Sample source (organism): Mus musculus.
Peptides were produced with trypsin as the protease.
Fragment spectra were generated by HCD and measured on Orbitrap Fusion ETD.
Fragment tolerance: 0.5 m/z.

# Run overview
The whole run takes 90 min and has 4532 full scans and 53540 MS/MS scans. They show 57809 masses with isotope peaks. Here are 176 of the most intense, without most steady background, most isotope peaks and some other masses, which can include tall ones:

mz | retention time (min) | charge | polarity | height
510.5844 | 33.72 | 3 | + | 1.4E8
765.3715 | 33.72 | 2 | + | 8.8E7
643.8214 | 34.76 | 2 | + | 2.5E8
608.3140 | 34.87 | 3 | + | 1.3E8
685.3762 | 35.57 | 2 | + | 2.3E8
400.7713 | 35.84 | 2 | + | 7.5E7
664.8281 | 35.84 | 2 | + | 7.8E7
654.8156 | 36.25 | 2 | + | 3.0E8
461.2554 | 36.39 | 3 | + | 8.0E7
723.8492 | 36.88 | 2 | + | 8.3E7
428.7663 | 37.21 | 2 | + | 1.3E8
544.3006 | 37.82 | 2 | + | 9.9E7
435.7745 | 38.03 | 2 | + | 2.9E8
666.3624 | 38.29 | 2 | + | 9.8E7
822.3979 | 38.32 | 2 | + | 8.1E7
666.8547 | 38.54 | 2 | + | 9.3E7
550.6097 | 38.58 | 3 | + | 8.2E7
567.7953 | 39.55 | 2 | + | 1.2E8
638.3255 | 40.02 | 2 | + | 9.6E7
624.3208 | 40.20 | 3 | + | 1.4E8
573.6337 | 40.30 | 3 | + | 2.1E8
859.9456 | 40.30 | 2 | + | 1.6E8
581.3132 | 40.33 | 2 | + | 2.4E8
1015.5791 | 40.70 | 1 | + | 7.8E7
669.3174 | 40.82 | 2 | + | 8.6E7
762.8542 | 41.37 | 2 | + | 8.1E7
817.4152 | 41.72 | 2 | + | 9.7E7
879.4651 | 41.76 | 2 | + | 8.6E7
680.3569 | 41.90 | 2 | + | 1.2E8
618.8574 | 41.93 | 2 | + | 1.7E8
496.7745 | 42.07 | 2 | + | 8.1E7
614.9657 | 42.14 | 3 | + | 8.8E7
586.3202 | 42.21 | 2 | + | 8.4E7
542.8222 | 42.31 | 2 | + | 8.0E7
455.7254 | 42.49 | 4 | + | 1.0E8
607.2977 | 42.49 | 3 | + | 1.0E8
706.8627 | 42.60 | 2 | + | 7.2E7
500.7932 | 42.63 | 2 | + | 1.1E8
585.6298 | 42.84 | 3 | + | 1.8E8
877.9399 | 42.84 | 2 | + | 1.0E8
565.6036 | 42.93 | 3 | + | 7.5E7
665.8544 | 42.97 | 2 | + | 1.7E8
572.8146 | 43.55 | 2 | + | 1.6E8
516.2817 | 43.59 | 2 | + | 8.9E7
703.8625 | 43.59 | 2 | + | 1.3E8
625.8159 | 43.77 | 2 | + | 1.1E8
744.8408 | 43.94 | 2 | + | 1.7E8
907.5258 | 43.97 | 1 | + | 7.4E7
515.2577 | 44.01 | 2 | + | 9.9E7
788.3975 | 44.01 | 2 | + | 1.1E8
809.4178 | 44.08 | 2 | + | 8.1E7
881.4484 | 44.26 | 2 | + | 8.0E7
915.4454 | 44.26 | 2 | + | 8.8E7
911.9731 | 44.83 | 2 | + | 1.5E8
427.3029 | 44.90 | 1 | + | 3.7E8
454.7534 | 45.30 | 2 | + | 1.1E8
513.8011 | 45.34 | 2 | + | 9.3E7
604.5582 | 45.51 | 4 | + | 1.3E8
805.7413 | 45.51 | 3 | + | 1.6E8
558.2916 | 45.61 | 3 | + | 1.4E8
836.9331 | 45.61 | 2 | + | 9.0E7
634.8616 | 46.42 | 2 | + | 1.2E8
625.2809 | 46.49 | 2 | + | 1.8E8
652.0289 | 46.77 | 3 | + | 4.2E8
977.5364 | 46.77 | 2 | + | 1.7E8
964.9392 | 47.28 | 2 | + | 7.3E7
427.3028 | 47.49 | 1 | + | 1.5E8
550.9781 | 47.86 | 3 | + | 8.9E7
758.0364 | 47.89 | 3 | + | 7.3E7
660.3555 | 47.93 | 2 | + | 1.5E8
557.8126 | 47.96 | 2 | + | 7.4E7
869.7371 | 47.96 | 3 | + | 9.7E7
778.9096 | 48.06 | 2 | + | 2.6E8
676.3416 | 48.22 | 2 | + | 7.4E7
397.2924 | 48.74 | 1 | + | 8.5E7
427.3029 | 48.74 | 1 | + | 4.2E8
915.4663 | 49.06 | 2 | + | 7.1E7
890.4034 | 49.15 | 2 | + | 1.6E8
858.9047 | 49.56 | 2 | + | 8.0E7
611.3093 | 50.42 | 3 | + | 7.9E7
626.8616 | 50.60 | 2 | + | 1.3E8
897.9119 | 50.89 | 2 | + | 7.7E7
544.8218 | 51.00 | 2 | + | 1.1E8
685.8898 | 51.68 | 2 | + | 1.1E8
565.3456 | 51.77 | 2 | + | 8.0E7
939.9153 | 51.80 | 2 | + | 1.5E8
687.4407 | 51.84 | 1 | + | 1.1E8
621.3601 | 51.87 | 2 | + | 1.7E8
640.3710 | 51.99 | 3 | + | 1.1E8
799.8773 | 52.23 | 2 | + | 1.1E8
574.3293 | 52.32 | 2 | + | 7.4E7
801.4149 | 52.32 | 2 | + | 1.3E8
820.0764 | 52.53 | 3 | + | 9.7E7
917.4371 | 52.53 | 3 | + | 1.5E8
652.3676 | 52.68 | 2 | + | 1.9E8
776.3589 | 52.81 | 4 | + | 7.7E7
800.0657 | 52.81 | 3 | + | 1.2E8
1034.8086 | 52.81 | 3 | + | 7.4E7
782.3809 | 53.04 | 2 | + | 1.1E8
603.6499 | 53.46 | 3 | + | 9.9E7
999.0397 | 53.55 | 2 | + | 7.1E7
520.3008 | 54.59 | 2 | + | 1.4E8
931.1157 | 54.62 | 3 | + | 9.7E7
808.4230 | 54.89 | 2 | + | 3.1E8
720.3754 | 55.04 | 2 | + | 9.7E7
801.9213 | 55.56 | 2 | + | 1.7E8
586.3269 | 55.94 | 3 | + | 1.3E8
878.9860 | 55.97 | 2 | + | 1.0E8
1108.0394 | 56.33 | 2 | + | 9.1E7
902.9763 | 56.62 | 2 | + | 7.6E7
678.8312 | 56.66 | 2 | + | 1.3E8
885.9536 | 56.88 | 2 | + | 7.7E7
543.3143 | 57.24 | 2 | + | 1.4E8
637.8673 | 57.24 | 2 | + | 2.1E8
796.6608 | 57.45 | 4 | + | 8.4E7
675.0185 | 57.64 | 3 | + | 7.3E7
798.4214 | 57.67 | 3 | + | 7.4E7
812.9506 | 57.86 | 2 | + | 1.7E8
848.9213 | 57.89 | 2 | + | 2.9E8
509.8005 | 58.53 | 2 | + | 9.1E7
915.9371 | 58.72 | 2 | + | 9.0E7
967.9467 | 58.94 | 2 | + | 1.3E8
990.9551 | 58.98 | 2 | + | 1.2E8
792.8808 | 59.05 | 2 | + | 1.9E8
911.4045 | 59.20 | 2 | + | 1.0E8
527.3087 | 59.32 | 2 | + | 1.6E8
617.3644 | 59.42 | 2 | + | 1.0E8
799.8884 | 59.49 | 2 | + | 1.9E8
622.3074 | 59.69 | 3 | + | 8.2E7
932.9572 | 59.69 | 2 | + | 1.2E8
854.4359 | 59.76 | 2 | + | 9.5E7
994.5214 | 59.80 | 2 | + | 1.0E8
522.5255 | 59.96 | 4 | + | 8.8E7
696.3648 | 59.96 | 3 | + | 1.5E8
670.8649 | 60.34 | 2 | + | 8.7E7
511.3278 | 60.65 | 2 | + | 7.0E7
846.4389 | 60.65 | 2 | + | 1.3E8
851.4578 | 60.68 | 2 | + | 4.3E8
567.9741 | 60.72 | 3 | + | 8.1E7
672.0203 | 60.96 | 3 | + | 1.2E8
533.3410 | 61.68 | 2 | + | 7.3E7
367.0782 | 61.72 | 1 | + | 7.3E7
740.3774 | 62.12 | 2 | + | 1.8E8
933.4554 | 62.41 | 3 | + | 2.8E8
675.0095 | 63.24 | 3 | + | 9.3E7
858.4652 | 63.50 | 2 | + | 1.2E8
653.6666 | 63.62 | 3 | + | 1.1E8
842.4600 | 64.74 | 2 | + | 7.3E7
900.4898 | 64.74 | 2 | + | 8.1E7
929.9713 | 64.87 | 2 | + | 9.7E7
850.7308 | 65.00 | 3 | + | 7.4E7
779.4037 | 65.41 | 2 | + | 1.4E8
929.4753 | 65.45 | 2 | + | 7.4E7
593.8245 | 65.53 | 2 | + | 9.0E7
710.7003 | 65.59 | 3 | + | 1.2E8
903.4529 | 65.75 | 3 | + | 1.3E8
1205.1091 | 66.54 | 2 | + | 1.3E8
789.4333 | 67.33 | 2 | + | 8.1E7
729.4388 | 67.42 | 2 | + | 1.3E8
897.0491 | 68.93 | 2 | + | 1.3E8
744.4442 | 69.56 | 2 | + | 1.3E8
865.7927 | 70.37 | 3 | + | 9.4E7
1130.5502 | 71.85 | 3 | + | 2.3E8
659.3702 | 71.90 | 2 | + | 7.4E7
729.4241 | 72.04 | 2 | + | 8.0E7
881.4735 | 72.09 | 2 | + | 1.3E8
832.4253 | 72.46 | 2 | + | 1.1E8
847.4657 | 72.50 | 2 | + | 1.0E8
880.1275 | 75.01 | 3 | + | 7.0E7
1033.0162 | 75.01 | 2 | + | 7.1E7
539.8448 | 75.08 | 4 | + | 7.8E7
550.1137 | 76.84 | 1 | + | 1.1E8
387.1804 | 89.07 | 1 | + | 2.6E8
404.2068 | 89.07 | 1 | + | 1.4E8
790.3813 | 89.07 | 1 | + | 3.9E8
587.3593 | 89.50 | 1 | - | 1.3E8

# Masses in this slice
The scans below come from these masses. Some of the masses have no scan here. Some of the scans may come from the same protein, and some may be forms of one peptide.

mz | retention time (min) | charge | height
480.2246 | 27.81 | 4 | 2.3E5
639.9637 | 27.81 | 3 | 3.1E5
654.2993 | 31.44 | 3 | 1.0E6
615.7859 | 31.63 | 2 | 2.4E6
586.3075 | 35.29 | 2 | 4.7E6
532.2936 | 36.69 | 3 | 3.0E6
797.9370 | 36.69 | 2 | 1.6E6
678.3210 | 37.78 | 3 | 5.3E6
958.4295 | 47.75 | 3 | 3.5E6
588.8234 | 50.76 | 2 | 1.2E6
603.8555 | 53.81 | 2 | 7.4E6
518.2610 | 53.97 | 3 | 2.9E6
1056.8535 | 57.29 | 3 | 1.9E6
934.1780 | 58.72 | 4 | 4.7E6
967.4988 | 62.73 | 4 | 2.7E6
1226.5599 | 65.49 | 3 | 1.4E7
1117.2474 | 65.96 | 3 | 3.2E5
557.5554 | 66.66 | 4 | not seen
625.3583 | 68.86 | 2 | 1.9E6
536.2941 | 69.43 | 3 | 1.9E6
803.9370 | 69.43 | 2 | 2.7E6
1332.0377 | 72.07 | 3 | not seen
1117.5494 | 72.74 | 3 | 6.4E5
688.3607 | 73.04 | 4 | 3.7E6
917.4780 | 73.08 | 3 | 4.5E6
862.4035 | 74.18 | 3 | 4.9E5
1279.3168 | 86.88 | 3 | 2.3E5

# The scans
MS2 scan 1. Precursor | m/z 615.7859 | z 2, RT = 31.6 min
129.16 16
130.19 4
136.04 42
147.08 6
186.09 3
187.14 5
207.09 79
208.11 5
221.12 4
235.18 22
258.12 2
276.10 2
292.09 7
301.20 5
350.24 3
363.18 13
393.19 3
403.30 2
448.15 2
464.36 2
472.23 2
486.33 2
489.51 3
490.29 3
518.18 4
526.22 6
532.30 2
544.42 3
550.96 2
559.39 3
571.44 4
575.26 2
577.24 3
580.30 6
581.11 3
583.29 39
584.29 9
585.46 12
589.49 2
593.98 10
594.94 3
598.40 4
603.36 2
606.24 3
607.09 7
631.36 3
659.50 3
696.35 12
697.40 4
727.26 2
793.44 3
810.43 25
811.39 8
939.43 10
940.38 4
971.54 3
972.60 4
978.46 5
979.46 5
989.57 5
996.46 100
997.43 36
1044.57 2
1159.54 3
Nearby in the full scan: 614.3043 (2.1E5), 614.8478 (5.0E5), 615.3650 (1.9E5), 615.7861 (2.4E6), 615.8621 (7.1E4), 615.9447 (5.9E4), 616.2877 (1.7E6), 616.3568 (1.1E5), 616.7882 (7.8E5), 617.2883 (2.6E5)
Peptide: AYGENIGYSEK, confident
Protein: Sodium/potassium-transporting ATPase subunit beta-1 (Atp1b1, P14094)
Annotation: 129.16 = y1-H2O | 136.04 = Y immonium | 147.08 = y1 | 207.09 = a2 | 235.18 = b2 | 258.12 = y2-H2O | 276.10 = y2 | 292.09 = b3 | 363.18 = y3 | 393.19 = a4 | 403.30 = b4-H2O | 518.18 = b5-NH3 | 526.22 = y4 | 580.30 = y10^2 | 583.29 = y5 | 584.29 = y5 13C | 631.36 = b6-NH3 | 696.35 = y6 | 697.40 = y6 13C | 793.44 = y7-NH3 | 810.43 = y7 | 811.39 = y7 13C | 939.43 = y8 | 940.38 = y8 13C | 978.46 = y9-H2O | 996.46 = y9 | 997.43 = y9 13C | 1159.54 = y10

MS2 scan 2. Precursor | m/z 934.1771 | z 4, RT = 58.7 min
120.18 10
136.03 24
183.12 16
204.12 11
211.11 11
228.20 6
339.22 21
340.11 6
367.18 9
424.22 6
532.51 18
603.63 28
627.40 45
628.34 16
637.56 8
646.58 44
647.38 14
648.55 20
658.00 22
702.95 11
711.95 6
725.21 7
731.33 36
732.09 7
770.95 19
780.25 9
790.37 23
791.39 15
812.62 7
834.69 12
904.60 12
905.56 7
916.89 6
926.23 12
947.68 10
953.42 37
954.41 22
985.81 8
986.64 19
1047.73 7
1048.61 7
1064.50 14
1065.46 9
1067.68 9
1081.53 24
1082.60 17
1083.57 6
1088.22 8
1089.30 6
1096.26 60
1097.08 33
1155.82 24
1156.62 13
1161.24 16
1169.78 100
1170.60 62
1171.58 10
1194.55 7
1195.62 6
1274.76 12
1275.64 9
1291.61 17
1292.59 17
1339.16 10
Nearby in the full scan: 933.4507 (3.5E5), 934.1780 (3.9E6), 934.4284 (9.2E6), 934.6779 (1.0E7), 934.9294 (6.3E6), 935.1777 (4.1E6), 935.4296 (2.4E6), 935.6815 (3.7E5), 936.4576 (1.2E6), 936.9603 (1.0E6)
Peptide: DEDKDKVGNIEYFGM(cam)GGYYGFPLQYYPYYGK, unlikely; else DEDKDKVGNIE(cam)YFGMGGYYGFPLQYYPYYGK, unlikely
The fragments leave the site open.
Protein: Sodium/potassium-transporting ATPase subunit beta-1 (Atp1b1, P14094), if the peptide is right
Annotation for the leading candidate: 120.18 = F immonium | 136.03 = Y immonium | 204.12 = y2 | 367.18 = y3 | 627.40 = y5 | 628.34 = y5 13C | 646.58 = y10^2 | 731.33 = b6 | 790.37 = y6 | 791.39 = y6 13C | 953.42 = y7 | 954.41 = y7 13C | 1064.50 = y8-NH3 | 1065.46 = y8-NH3 13C | 1081.53 = y8 | 1082.60 = y8 13C | 1194.55 = y9 | 1195.62 = y9 13C | 1291.61 = y10 | 1292.59 = y10 13C

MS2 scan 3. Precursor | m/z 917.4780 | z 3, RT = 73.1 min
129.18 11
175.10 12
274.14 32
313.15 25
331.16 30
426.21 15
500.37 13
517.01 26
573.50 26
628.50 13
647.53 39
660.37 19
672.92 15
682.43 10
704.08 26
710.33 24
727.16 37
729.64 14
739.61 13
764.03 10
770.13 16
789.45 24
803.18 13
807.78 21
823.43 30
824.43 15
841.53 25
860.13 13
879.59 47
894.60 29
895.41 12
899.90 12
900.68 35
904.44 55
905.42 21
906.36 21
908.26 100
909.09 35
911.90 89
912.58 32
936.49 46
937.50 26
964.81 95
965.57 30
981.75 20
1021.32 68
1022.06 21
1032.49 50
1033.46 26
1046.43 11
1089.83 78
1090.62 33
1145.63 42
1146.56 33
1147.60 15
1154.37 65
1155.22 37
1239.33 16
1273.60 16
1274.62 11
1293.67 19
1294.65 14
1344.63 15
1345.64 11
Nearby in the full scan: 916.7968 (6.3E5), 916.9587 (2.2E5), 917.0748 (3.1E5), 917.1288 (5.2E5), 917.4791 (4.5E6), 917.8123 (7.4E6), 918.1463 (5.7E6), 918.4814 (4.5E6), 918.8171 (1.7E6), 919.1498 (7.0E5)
Peptide: DNTIEHLLPLFLAQLKDEC(cam)PEVR, confident
Protein: Serine/threonine-protein phosphatase 2A 65 kDa regulatory subunit A alpha isoform (Ppp2r1a, Q76MZ3)
Annotation: 175.10 = y1 | 274.14 = y2 | 313.15 = b3-H2O | 331.16 = b3 | 426.21 = b4-H2O | 500.37 = y4 | 573.50 = y9^2 or y14^3 | 647.53 = b11^2 | 660.37 = y5 | 672.92 = y11^2 | 704.08 = b12^2 | 710.33 = b6 | 727.16 = y18^3 | 729.64 = y12^2 | 739.61 = b13^2 | 770.13 = y19^3 | 789.45 = y6 | 803.18 = y13^2 | 807.78 = y20^3 | 823.43 = b7 | 824.43 = b7 13C | 841.53 = y21^3 | 860.13 = b15^2 | 879.59 = y22^3 | 904.44 = y7 | 905.42 = y7 13C | 908.26 = y15^2 | 936.49 = b8 | 937.50 = b8 13C | 964.81 = y16^2 | 981.75 = b17^2 | 1021.32 = y17^2 | 1032.49 = y8 | 1046.43 = b18^2 | 1089.83 = y18^2 | 1145.63 = y9 | 1154.37 = y19^2 | 1239.33 = b21^2 | 1273.60 = y10 | 1274.62 = y10 13C | 1293.67 = b11 | 1294.65 = b11 13C | 1344.63 = y11 | 1345.64 = y11 13C

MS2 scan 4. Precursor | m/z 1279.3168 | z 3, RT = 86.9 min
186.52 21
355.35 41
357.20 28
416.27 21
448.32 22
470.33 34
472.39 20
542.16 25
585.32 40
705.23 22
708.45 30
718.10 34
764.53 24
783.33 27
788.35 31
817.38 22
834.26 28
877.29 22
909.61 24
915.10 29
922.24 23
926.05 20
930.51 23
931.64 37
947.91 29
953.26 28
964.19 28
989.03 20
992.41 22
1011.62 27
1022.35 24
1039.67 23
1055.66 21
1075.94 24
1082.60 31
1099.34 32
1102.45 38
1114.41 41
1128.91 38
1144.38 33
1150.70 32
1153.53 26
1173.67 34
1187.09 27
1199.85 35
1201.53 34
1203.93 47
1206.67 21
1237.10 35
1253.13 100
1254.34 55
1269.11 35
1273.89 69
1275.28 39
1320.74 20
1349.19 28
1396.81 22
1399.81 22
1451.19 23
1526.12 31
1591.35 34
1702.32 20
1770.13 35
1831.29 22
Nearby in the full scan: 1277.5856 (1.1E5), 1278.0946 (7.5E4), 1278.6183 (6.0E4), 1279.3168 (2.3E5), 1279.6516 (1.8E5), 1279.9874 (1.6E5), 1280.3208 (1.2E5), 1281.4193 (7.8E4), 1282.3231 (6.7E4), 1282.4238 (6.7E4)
Peptide: FQEHLQLQNLGINPANIGFSTLTMESDKFIC(cam)IR picked at isotope +1, possible
Protein: Clathrin heavy chain 1 (Cltc, Q68FD5), if the peptide is right
Annotation: 448.32 = y3 | 542.16 = b4 | 708.45 = y5 | 783.33 = b6 | 817.38 = b14^2 | 909.61 = b16^2 | 953.26 = y16^2 | 1102.45 = y19^2 | 1144.38 = y30^3 | 1150.70 = y20^2 | 1153.53 = b21-H2O^2 or b21-NH3^2 | 1269.11 = b23^2 | 1349.19 = y24^2 | 1399.81 = y11 | 1831.29 = b32^2

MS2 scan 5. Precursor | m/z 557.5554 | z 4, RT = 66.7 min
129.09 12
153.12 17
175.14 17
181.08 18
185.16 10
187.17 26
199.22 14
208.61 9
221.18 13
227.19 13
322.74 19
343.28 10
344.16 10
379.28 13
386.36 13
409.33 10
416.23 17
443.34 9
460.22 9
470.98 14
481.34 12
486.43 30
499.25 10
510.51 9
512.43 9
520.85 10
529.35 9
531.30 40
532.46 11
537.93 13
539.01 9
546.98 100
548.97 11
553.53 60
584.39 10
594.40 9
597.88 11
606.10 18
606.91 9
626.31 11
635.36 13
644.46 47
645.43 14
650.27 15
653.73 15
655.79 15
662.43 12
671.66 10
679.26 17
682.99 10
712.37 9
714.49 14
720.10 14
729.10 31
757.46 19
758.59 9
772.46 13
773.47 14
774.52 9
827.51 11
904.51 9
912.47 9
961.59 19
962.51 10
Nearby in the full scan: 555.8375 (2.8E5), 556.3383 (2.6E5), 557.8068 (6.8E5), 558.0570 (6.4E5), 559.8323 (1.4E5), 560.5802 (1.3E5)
Peptide: (carb)-HVGNKTEC(cam)ALLGFLLDLKR, probable
Protein: Plasma membrane calcium-transporting ATPase 1 (Atp2b1, G5E829)
Annotation: 153.12 = a1 | 175.14 = y1 | 181.08 = b1 | 208.61 = y3^2 | 322.74 = y5^2 | 416.23 = y3 | 481.34 = y8^2 | 520.85 = b9^2 | 531.30 = y4 | 532.46 = y4 13C | 537.93 = y9^2 | 594.40 = y10^2 | 644.46 = y5 | 645.43 = y5 13C | 662.43 = b12^2 or b6-H2O | 757.46 = y6 | 758.59 = y6 13C | 904.51 = y7 | 961.59 = y8 | 962.51 = y8 13C

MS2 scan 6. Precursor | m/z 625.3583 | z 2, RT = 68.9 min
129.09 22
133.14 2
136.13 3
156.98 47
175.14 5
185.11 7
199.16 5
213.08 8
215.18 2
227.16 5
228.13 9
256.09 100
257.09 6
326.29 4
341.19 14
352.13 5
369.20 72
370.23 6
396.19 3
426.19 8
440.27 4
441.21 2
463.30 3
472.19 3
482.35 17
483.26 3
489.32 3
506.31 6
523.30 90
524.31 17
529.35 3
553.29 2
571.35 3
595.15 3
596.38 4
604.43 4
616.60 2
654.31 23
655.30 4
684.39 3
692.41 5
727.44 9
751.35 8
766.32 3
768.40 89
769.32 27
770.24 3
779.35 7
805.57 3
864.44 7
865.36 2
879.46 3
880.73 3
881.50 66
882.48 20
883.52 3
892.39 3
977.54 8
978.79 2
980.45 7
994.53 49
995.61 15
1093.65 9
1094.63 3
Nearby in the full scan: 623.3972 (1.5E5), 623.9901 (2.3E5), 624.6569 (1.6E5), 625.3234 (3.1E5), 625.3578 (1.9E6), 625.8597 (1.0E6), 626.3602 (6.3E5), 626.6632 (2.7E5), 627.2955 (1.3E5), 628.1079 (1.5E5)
Peptide: (carb)-LVLLNMPGPPR, probable
Protein: Solute carrier family 12 member 5 (Slc12a5, Q91V14) (or a close relative)
Annotation: 129.09 = a1 | 156.98 = b1 | 175.14 = y1 | 228.13 = a2 | 256.09 = b2 | 341.19 = a3 | 369.20 = y3 or b3 | 426.19 = y4 | 482.35 = b4 | 483.26 = b4 13C | 506.31 = y5-NH3 | 523.30 = y5 | 524.31 = y5 13C | 596.38 = b5 | 654.31 = y6 | 655.30 = y6 13C | 727.44 = b6 | 751.35 = y7-NH3 | 768.40 = y7 | 769.32 = y7 13C | 881.50 = y8 | 882.48 = y8 13C | 977.54 = y9-NH3 | 994.53 = y9 | 995.61 = y9 13C | 1093.65 = y10 | 1094.63 = y10 13C

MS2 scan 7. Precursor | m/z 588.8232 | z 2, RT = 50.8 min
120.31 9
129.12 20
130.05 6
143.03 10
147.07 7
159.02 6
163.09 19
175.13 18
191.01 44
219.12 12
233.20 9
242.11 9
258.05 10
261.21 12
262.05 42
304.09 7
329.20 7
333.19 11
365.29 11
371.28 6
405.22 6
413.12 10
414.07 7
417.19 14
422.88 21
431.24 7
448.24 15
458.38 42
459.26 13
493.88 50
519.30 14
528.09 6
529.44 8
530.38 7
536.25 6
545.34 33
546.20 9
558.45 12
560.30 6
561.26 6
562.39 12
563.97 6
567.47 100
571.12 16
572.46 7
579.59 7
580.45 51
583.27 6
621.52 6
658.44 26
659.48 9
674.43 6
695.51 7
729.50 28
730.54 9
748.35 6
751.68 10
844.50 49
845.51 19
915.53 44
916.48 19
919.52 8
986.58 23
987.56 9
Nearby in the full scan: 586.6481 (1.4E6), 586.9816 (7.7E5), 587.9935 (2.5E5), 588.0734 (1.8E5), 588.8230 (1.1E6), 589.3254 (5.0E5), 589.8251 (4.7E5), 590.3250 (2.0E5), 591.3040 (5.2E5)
Peptide: (carb)-FAADAIKLER, probable
Protein: Transaldolase (Taldo1, Q93092)
Annotation: 163.09 = a1 | 175.13 = y1 | 191.01 = b1 | 262.05 = b2 | 304.09 = y2 | 333.19 = b3 | 365.29 = y6^2 | 417.19 = y3 | 422.88 = y7^2 | 448.24 = b4 | 458.38 = y8^2 | 493.88 = y9^2 | 519.30 = b5 | 545.34 = y4 | 546.20 = y4 13C | 658.44 = y5 | 659.48 = y5 13C | 729.50 = y6 | 730.54 = y6 13C | 844.50 = y7 | 845.51 = y7 13C | 915.53 = y8 | 916.48 = y8 13C | 986.58 = y9 | 987.56 = y9 13C

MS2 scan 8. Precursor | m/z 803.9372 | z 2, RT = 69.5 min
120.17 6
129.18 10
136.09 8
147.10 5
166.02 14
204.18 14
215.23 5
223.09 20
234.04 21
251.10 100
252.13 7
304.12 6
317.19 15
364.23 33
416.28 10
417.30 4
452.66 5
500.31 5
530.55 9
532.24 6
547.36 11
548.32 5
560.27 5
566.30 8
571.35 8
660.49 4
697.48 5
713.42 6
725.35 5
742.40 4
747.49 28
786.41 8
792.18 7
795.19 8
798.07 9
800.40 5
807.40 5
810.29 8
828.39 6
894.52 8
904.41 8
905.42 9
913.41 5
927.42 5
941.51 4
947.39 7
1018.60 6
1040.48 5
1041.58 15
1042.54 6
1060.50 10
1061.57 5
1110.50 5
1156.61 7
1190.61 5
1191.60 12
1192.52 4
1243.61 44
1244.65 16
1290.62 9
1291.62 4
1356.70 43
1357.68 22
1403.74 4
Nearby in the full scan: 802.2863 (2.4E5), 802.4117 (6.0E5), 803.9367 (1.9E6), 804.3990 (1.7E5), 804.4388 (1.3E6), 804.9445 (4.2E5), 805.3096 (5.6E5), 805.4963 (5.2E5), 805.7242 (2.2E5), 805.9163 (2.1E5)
Peptide: LHISDFSFLMVLGK, confident
Protein: Protein kinase C gamma type (Prkcg, P63318)
Annotation: 120.17 = F immonium | 129.18 = y1-H2O | 147.10 = y1 | 204.18 = y2 | 223.09 = a2 | 251.10 = b2 | 317.19 = y3 | 364.23 = b3 | 416.28 = y4 | 547.36 = y5 | 566.30 = b5 | 660.49 = y6 | 713.42 = b6 | 747.49 = y13^2 | 800.40 = b7 | 807.40 = y7 | 894.52 = y8 | 947.39 = b8 | 1041.58 = y9 | 1060.50 = b9 | 1061.57 = b9 13C | 1156.61 = y10 | 1191.60 = b10 | 1192.52 = b10 13C | 1243.61 = y11 | 1244.65 = y11 13C | 1290.62 = b11 | 1291.62 = b11 13C | 1356.70 = y12 | 1357.68 = y12 13C | 1403.74 = b12

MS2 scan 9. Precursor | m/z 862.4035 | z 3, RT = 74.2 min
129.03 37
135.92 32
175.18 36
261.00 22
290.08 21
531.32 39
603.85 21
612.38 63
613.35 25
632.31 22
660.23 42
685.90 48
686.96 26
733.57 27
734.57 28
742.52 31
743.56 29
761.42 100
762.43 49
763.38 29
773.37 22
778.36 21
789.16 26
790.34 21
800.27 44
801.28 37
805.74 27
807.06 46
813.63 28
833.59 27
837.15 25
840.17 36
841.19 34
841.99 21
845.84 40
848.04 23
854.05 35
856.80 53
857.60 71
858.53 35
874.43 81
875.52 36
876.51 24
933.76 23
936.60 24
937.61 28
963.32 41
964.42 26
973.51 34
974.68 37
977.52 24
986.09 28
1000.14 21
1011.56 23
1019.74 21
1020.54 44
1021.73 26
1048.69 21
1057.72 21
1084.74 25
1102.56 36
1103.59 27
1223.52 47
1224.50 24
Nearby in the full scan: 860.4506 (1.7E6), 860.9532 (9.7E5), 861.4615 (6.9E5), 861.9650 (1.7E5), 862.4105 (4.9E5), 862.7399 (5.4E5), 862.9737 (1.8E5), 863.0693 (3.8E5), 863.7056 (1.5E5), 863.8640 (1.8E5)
Peptide: NRNGDENYMEFLEVLTEQLDR, confident
Protein: Solute carrier family 12 member 5 (Slc12a5, Q91V14)
Annotation: 135.92 = Y immonium | 175.18 = y1 | 290.08 = y2 | 531.32 = y4 | 612.38 = b10^2 | 660.23 = y5 | 685.90 = b11^2 | 733.57 = b12-H2O^2 | 742.52 = b12^2 | 761.42 = y6 | 762.43 = y6 13C | 800.27 = b7 | 807.06 = b13^2 | 874.43 = y7 | 875.52 = y7 13C | 963.32 = b8 or b16^2 | 973.51 = y8 | 1102.56 = y9 | 1103.59 = y9 13C | 1223.52 = b10 | 1224.50 = b10 13C

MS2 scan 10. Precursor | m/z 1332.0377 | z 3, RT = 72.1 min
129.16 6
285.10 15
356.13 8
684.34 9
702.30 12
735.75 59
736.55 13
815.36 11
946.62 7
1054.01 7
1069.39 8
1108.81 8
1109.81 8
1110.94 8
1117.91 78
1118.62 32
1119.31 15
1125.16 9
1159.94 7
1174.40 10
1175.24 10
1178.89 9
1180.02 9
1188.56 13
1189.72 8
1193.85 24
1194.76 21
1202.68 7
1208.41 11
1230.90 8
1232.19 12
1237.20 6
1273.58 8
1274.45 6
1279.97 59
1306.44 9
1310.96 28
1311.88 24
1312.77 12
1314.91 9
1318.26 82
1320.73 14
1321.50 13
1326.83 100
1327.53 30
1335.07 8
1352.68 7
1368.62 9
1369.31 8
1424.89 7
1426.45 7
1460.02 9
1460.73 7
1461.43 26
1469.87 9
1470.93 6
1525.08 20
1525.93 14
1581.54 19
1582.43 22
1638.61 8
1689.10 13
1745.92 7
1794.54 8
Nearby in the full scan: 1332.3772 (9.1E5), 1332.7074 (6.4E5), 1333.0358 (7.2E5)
Peptide: unknown

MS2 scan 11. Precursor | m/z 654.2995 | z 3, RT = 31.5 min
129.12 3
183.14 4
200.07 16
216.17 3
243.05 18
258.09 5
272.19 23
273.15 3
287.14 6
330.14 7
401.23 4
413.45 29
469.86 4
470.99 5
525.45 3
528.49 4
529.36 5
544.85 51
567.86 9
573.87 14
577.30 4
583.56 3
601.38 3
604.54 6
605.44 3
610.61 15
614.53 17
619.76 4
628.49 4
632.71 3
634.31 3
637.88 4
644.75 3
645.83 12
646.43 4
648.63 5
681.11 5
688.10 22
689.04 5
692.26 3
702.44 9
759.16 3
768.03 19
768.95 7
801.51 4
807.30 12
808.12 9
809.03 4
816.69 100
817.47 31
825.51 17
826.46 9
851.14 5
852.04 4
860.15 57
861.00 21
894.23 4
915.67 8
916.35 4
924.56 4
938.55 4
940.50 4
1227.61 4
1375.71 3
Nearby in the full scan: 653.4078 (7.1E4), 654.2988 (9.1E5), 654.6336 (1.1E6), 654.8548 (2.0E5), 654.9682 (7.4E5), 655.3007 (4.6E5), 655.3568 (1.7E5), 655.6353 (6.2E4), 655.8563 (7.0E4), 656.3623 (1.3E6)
Peptide: (carb)-AQSPC(cam)FGDDDPAKKEPR, likely
Protein: Secernin-1 (Scrn1, Q9CZC8), if the peptide is right
Annotation: 243.05 = b2 | 272.19 = y2 | 330.14 = b3 | 401.23 = y3 | 413.45 = y7^2 | 470.99 = y8^2 | 528.49 = y9^2 | 529.36 = y4 | 544.85 = y14^3 | 567.86 = y15-H2O^3 | 573.87 = y15^3 | 614.53 = y11^2 | 688.10 = y12^2 | 768.03 = y13^2 | 807.30 = y14-H2O^2 or y7-H2O | 816.69 = y14^2 | 825.51 = y7 | 826.46 = y7 13C | 860.15 = y15^2 | 940.50 = y8 | 1227.61 = y11

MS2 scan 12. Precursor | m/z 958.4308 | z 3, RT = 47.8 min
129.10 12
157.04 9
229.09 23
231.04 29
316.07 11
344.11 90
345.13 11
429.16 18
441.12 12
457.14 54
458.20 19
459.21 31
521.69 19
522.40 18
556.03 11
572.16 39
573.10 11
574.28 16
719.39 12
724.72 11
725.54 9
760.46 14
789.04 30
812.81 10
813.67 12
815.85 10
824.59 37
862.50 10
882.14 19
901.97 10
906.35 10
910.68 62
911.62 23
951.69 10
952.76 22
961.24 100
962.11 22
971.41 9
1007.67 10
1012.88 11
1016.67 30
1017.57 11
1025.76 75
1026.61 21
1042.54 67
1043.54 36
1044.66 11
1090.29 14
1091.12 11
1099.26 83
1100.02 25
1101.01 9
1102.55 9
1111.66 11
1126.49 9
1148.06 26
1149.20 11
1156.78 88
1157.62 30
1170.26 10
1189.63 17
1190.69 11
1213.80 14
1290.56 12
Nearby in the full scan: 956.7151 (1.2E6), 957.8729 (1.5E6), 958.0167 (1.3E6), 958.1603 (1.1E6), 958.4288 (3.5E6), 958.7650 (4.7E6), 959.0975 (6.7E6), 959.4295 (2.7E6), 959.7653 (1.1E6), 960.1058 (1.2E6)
Peptide: no reliable match

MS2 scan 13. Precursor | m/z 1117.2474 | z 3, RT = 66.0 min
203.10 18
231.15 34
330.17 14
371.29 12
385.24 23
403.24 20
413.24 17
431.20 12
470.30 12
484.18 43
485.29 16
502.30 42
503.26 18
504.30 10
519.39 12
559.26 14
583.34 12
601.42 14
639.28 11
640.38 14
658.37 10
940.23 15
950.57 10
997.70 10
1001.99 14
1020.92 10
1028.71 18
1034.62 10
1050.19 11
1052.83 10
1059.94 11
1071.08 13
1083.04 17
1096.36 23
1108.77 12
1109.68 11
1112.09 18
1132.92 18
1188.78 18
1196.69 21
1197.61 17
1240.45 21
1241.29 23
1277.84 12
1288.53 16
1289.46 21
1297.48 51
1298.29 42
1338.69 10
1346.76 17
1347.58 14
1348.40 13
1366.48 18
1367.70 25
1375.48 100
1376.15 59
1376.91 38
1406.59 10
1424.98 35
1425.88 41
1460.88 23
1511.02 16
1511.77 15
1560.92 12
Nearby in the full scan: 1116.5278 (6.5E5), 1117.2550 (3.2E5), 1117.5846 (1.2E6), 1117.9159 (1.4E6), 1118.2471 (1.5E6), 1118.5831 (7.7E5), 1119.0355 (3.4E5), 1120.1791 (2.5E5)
Peptide: MVVTAVGVNSQTGIIFTLLGAGGEEEEKKDEK, probable
Protein: Plasma membrane calcium-transporting ATPase 1 (Atp2b1, G5E829)
Annotation: 203.10 = a2 | 231.15 = b2 | 330.17 = b3 | 403.24 = a4 | 413.24 = b4-H2O | 431.20 = b4 | 484.18 = b5-H2O | 485.29 = b5-H2O 13C | 502.30 = b5 | 503.26 = b5 13C | 519.39 = y4 | 583.34 = b6-H2O | 601.42 = b6 | 639.28 = y11^2 | 640.38 = b7-H2O | 658.37 = b7 | 1034.62 = y8 | 1132.92 = y21^2 | 1196.69 = y22^2 | 1240.45 = y23^2 | 1297.48 = y24^2 | 1346.76 = y25^2 | 1375.48 = y26^2 | 1424.98 = y27^2 | 1511.02 = y29^2

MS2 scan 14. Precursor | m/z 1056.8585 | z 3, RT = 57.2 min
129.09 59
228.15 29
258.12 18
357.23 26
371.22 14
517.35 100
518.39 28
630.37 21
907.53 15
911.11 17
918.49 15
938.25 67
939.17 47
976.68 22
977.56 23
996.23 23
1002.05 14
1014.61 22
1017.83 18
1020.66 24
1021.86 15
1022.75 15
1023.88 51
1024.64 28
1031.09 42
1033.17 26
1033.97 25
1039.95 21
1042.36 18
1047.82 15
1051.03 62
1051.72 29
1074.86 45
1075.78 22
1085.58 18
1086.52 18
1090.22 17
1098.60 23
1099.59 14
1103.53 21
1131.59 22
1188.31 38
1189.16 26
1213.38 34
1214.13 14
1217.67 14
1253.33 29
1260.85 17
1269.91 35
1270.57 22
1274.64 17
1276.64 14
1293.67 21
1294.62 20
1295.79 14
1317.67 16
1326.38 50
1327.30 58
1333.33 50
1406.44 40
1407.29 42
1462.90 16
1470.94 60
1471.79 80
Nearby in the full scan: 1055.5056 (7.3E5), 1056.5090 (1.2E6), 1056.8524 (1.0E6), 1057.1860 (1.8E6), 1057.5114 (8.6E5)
Peptide: VKEFC(cam)ENLSADC(cam)RENVIMTQILPC(cam)IK picked at isotope +1, possible; else VKEFC(cam)ENLSADC(cam)REN(deam)VIMTQILPC(cam)IK, unlikely; else VKEFC(cam)ENLSADC(cam)RENVIMTQ(deam)ILPC(cam)IK, unlikely
A deamidated peptide is hard to tell from a heavier isotope of the unmodified one.
Protein: Serine/threonine-protein phosphatase 2A 65 kDa regulatory subunit A alpha isoform (Ppp2r1a, Q76MZ3)
Annotation for the leading candidate: 129.09 = y1-H2O | 228.15 = b2 | 357.23 = b3 | 517.35 = y4 | 518.39 = y4 13C | 630.37 = y5 | 907.53 = b7 | 938.25 = y15^2 | 976.68 = b16^2 | 1020.66 = b8 | 1023.88 = y25^3 or b17-H2O^2 | 1031.09 = y17^2 | 1033.17 = b17^2 | 1074.86 = y18^2 | 1085.58 = y9-H2O | 1086.52 = y9-NH3 | 1098.60 = b18^2 | 1103.53 = y9 | 1188.31 = y20^2 | 1213.38 = b20^2 | 1260.85 = b21-H2O^2 | 1269.91 = b21^2 | 1276.64 = b11-NH3 | 1293.67 = b11 | 1294.62 = b11 13C | 1326.38 = b22^2 | 1406.44 = y23^2 | 1470.94 = y24^2

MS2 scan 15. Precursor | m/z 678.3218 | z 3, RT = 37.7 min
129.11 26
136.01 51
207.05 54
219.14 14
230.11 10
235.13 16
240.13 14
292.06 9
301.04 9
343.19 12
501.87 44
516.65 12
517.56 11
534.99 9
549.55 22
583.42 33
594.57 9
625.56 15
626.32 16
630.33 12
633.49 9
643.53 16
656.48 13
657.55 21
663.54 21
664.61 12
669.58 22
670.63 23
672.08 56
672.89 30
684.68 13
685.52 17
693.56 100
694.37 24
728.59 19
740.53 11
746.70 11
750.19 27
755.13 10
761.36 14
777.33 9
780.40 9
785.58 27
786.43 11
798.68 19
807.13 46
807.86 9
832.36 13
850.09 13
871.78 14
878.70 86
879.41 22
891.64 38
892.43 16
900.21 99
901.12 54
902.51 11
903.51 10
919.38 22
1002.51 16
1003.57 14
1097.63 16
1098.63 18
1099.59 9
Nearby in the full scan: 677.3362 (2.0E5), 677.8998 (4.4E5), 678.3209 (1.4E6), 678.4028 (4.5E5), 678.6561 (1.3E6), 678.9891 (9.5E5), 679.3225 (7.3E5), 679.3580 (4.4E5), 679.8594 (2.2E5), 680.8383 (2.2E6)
Peptide: AYGENIGYSEK(carb)DRFQGR, likely
Protein: Sodium/potassium-transporting ATPase subunit beta-1 (Atp1b1, P14094), if the peptide is right
Annotation: 136.01 = Y immonium | 207.05 = a2 | 235.13 = b2 | 292.06 = b3 | 343.19 = y3-NH3 | 583.42 = y9^2 | 630.33 = b6-H2O | 663.54 = y5 | 664.61 = y5 13C | 693.56 = y11^2 | 750.19 = y12^2 | 761.36 = y6-NH3 | 807.13 = y13^2 | 871.78 = y14^2 | 900.21 = y15^2

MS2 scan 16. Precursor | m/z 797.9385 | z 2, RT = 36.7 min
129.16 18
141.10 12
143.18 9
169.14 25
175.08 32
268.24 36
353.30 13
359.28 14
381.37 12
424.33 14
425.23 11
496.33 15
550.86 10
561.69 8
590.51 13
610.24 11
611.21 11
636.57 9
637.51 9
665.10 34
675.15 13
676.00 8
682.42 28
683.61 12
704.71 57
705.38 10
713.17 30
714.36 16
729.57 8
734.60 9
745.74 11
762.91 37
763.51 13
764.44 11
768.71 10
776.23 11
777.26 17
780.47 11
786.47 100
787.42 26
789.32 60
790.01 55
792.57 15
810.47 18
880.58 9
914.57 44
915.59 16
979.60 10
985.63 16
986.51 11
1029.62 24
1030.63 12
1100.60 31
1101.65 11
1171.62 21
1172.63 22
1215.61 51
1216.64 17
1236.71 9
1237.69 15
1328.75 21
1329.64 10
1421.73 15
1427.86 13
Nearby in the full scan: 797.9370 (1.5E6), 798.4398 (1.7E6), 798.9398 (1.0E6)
Peptide: AVPRGEAAGAVQELAR, confident
Protein: ProSAAS (Pcsk1n, Q9QXV0)
Annotation: 143.18 = a2 | 175.08 = y1 | 268.24 = b3 | 359.28 = y3 | 424.33 = b4 | 610.24 = b6 | 713.17 = y14^2 | 762.91 = y15^2 | 786.47 = y7 | 787.42 = y7 13C | 789.32 = p-H2O^2 | 880.58 = b10 | 914.57 = y9 | 915.59 = y9 13C | 979.60 = b11 | 985.63 = y10 | 986.51 = y10 13C | 1171.62 = y12 | 1236.71 = b13

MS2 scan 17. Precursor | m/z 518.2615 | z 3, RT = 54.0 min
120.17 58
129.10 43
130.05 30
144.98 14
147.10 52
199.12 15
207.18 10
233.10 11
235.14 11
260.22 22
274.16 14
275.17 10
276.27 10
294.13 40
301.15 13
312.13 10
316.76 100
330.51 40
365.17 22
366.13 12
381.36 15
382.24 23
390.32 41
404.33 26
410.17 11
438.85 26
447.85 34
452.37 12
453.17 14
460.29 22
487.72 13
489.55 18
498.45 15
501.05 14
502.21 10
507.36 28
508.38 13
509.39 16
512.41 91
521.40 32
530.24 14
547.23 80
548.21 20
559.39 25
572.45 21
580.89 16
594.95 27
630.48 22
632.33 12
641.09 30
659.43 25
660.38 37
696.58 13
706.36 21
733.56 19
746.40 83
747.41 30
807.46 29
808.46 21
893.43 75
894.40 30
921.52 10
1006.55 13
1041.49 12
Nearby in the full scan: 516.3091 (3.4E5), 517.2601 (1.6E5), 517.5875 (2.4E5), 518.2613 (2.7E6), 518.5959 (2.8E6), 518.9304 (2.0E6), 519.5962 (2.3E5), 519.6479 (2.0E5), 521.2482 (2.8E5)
Peptide: SGQHHIFSFFAFK, confident
Protein: Ankyrin-2 (Ank2, Q8C8R3)
Annotation: 120.17 = F immonium | 129.10 = y1-H2O | 144.98 = b2 | 147.10 = y1 | 274.16 = b5^2 | 294.13 = y2 | 330.51 = b6^2 or y5^2 | 365.17 = y3 | 404.33 = b7^2 | 410.17 = b4 | 447.85 = b8^2 | 489.55 = y12^3 | 521.40 = b9^2 | 530.24 = b5-NH3 | 547.23 = b5 | 548.21 = b5 13C | 572.45 = y9^2 | 594.95 = b10^2 | 630.48 = b11^2 | 641.09 = y10^2 | 659.43 = y5 | 660.38 = b6 | 733.56 = y12^2 | 746.40 = y6 | 747.41 = y6 13C | 807.46 = b7 | 893.43 = y7 | 1006.55 = y8 | 1041.49 = b9

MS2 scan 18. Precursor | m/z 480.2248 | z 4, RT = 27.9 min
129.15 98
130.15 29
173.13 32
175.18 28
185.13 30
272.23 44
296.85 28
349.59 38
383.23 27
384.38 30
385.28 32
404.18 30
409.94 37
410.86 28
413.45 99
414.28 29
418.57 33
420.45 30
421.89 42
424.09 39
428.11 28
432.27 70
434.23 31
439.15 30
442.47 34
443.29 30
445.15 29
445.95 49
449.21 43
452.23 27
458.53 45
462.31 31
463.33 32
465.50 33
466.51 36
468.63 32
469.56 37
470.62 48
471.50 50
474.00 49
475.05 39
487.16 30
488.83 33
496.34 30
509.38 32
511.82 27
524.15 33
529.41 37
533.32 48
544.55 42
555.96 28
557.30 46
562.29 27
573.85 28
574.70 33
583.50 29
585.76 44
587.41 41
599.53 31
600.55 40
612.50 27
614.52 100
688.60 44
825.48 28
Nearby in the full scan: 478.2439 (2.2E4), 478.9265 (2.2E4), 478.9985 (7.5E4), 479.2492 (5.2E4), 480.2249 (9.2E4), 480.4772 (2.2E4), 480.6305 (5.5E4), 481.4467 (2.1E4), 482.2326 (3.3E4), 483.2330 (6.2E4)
Peptide: AQSPC(cam)FGDDDPAKKEPR, confident
Protein: Secernin-1 (Scrn1, Q9CZC8)
Annotation: 175.18 = y1 | 272.23 = y2 | 383.23 = y3-H2O | 384.38 = b4 | 432.27 = b8^2 | 529.41 = y4 | 573.85 = y15^3 | 585.76 = y10^2 | 614.52 = y11^2 | 825.48 = y7

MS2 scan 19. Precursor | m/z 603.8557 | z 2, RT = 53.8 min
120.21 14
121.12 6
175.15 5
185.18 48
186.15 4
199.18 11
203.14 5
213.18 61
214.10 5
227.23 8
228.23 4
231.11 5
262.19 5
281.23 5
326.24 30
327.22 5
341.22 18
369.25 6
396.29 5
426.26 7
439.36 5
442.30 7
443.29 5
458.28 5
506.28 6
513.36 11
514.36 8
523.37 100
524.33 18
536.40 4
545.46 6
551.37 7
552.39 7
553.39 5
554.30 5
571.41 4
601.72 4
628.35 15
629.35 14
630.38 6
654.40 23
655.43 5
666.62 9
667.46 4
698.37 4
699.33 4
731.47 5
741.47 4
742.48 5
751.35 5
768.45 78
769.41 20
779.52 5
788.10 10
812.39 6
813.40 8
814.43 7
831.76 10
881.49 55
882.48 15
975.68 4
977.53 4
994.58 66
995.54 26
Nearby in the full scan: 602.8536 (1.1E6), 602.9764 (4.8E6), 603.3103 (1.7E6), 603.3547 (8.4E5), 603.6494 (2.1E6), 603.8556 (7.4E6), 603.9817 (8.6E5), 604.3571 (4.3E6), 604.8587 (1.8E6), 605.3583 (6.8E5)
Against scan 6, the neutral mass is about 43.01 Da lighter. Shared peaks include that scan's y1, y4, y5, y6, y7, y8 and y9. Shifted by that mass: scan 6's b2 to 213.18, b4 to 439.36, b5 to 553.39.
Peptide: LVLLNMPGPPR, confident
Protein: Solute carrier family 12 member 5 (Slc12a5, Q91V14) (or a close relative)
Annotation: 175.15 = y1 | 185.18 = a2 | 213.18 = b2 | 262.19 = y5^2 | 326.24 = b3 | 369.25 = y3 | 426.26 = y4 | 439.36 = b4 | 506.28 = y5-NH3 | 523.37 = y5 | 524.33 = y5 13C | 536.40 = b5-NH3 | 553.39 = b5 | 654.40 = y6 | 655.43 = y6 13C | 751.35 = y7-NH3 | 768.45 = y7 | 769.41 = y7 13C | 881.49 = y8 | 882.48 = y8 13C | 977.53 = y9-NH3 | 994.58 = y9 | 995.54 = y9 13C

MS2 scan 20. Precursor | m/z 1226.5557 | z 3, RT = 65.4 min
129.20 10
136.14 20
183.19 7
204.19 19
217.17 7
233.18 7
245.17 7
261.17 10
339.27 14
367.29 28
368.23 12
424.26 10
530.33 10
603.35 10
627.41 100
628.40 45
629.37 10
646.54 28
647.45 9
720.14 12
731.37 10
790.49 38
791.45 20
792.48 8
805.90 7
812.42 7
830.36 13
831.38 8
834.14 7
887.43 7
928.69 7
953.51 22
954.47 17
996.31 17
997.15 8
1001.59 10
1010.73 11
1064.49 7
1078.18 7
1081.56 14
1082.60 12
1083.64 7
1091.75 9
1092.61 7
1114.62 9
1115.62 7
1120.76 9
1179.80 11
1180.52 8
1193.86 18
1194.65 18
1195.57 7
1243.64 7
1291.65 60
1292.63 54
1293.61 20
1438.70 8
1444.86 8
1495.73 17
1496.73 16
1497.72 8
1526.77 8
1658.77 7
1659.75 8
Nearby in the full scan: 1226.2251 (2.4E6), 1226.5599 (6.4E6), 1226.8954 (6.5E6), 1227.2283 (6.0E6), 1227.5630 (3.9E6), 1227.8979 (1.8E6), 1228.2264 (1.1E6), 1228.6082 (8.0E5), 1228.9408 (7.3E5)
Peptide: no peptide assigned

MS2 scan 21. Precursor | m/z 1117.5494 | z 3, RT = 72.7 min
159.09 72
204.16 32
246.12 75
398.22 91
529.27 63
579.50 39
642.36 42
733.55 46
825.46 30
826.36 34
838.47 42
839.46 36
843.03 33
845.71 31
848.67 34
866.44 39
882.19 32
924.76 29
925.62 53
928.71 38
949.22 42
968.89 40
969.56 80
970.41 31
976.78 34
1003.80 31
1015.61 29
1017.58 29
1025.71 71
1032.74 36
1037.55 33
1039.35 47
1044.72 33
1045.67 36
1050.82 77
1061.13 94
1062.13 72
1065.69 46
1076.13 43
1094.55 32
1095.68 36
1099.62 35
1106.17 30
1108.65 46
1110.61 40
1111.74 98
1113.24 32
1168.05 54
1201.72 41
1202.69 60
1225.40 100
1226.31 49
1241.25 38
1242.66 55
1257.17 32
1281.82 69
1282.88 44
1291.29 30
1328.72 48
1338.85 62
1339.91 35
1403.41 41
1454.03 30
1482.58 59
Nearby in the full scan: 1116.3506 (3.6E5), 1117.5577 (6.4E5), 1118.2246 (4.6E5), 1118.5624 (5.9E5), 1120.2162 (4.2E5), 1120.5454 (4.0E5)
Peptide: LSWGTENLDN(deam)VALSSSPIHSGFLVSFMVDAR, possible; else LSWGTEN(deam)LDNVALSSSPIHSGFLVSFMVDAR, unlikely
The fragments leave the site open.
Protein: Ankyrin-2 (Ank2, Q8C8R3)
Annotation for the leading candidate: 159.09 = W immonium | 246.12 = y2 | 825.46 = y7 | 838.47 = y15^2 or b16^2 | 882.19 = y16^2 | 925.62 = y17^2 | 968.89 = y18^2 | 1025.71 = y19^2 | 1037.55 = y9 | 1061.13 = y20^2 | 1110.61 = y21^2 | 1111.74 = p-H2O^3 | 1168.05 = y22^2 | 1328.72 = y12 | 1454.03 = y27^2 | 1482.58 = y28^2

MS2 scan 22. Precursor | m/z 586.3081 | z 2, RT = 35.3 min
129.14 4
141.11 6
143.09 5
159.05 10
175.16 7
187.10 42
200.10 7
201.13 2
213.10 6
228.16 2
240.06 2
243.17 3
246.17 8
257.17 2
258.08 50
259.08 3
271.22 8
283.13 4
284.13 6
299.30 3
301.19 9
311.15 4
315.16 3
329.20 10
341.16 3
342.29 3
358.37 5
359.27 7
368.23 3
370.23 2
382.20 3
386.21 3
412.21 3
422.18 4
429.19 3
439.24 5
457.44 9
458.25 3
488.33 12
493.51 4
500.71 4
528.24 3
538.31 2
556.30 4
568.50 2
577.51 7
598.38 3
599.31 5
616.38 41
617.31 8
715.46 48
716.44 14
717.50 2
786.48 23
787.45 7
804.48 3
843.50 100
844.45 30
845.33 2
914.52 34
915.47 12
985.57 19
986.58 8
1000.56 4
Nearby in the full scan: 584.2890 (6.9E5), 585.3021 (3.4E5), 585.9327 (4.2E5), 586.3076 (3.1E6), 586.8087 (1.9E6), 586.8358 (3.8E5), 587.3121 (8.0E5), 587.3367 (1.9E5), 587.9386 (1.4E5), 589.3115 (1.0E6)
Compared with scan 16, the neutral mass is about 423.26 Da lighter. The peaks in common include scan 16's y1, y3, y7, y9 and y10. Shifted by that mass: scan 16's b6 to 187.10 (b2 here), b11 to 556.30 (b7 here).
Peptide: GEAAGAVQELAR, confident
Protein: ProSAAS (Pcsk1n, Q9QXV0)
Annotation: 159.05 = a2 | 175.16 = y1 | 187.10 = b2 | 228.16 = y2-H2O | 240.06 = b3-H2O | 246.17 = y2 | 258.08 = b3 | 301.19 = a4 | 311.15 = b4-H2O | 329.20 = b4 | 359.27 = y3 | 368.23 = b5-H2O | 386.21 = b5 | 429.19 = a6 | 439.24 = b6-H2O | 488.33 = y4 | 538.31 = b7-H2O | 556.30 = b7 | 598.38 = y5-H2O | 599.31 = y5-NH3 | 616.38 = y5 | 617.31 = y5 13C | 715.46 = y6 | 716.44 = y6 13C | 786.48 = y7 | 787.45 = y7 13C | 843.50 = y8 | 844.45 = y8 13C | 914.52 = y9 | 915.47 = y9 13C | 985.57 = y10 | 986.58 = y10 13C

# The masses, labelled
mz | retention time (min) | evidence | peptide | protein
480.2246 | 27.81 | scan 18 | AQSPC(cam)FGDDDPAKKEPR | Scrn1
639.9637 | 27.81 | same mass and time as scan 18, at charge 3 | AQSPC(cam)FGDDDPAKKEPR | Scrn1
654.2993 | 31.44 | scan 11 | (carb)-AQSPC(cam)FGDDDPAKKEPR (uncertain) | Scrn1, if the peptide is right
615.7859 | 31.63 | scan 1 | AYGENIGYSEK | Atp1b1
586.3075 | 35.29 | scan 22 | GEAAGAVQELAR | Pcsk1n
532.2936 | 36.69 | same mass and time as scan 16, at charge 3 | AVPRGEAAGAVQELAR | Pcsk1n
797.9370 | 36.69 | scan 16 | AVPRGEAAGAVQELAR | Pcsk1n
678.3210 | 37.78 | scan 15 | AYGENIGYSEK(carb)DRFQGR (uncertain) | Atp1b1, if the peptide is right
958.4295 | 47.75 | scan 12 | no label | -
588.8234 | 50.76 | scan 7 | (carb)-FAADAIKLER | Taldo1
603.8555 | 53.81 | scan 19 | LVLLNMPGPPR | Slc12a5 (or a close relative)
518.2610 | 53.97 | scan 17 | SGQHHIFSFFAFK | Ank2
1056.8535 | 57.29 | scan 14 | VKEFC(cam)ENLSADC(cam)RENVIMTQILPC(cam)IK picked at isotope +1 (uncertain) | Ppp2r1a
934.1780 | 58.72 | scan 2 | DEDKDKVGNIEYFGM(cam)GGYYGFPLQYYPYYGK (only a guess) | Atp1b1, if the peptide is right
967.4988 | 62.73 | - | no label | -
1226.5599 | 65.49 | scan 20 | no label | -
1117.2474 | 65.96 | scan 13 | MVVTAVGVNSQTGIIFTLLGAGGEEEEKKDEK | Atp2b1
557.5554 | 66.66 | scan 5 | (carb)-HVGNKTEC(cam)ALLGFLLDLKR | Atp2b1
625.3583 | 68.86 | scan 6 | (carb)-LVLLNMPGPPR | Slc12a5 (or a close relative)
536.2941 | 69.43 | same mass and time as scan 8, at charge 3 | LHISDFSFLMVLGK | Prkcg
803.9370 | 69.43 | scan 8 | LHISDFSFLMVLGK | Prkcg
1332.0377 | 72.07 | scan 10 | no label | -
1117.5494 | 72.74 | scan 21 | LSWGTENLDN(deam)VALSSSPIHSGFLVSFMVDAR (site uncertain) | Ank2
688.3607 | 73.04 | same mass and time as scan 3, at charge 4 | DNTIEHLLPLFLAQLKDEC(cam)PEVR | Ppp2r1a
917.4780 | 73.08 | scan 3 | DNTIEHLLPLFLAQLKDEC(cam)PEVR | Ppp2r1a
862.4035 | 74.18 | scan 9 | NRNGDENYMEFLEVLTEQLDR | Slc12a5
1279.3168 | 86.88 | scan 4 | FQEHLQLQNLGINPANIGFSTLTMESDKFIC(cam)IR picked at isotope +1 (only a guess) | Cltc, if the peptide is right

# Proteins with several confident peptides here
- Scans 3 and 14: 2 peptides of Serine/threonine-protein phosphatase 2A 65 kDa regulatory subunit A alpha isoform (Ppp2r1a, Q76MZ3). These scans cover residues 306-331 and 359-381 of its 589 residues.
- Scans 5 and 13: 2 peptides of Plasma membrane calcium-transporting ATPase 1 (Atp2b1, G5E829). These scans cover residues 273-304 and 540-558 of its 1220 residues.
- Scans 6, 9 and 19: 2 peptides of Solute carrier family 12 member 5 (Slc12a5, Q91V14). These scans cover residues 1091-1122 of its 1138 residues. 1 of the peptides could also come from a close relative.
- Scans 16 and 22: 2 peptides of ProSAAS (Pcsk1n, Q9QXV0). These scans cover residues 62-77 of its 258 residues.
- Scans 17 and 21: 2 peptides of Ankyrin-2 (Ank2, Q8C8R3). These scans cover residues 947-977 and 1362-1374 of its 3898 residues.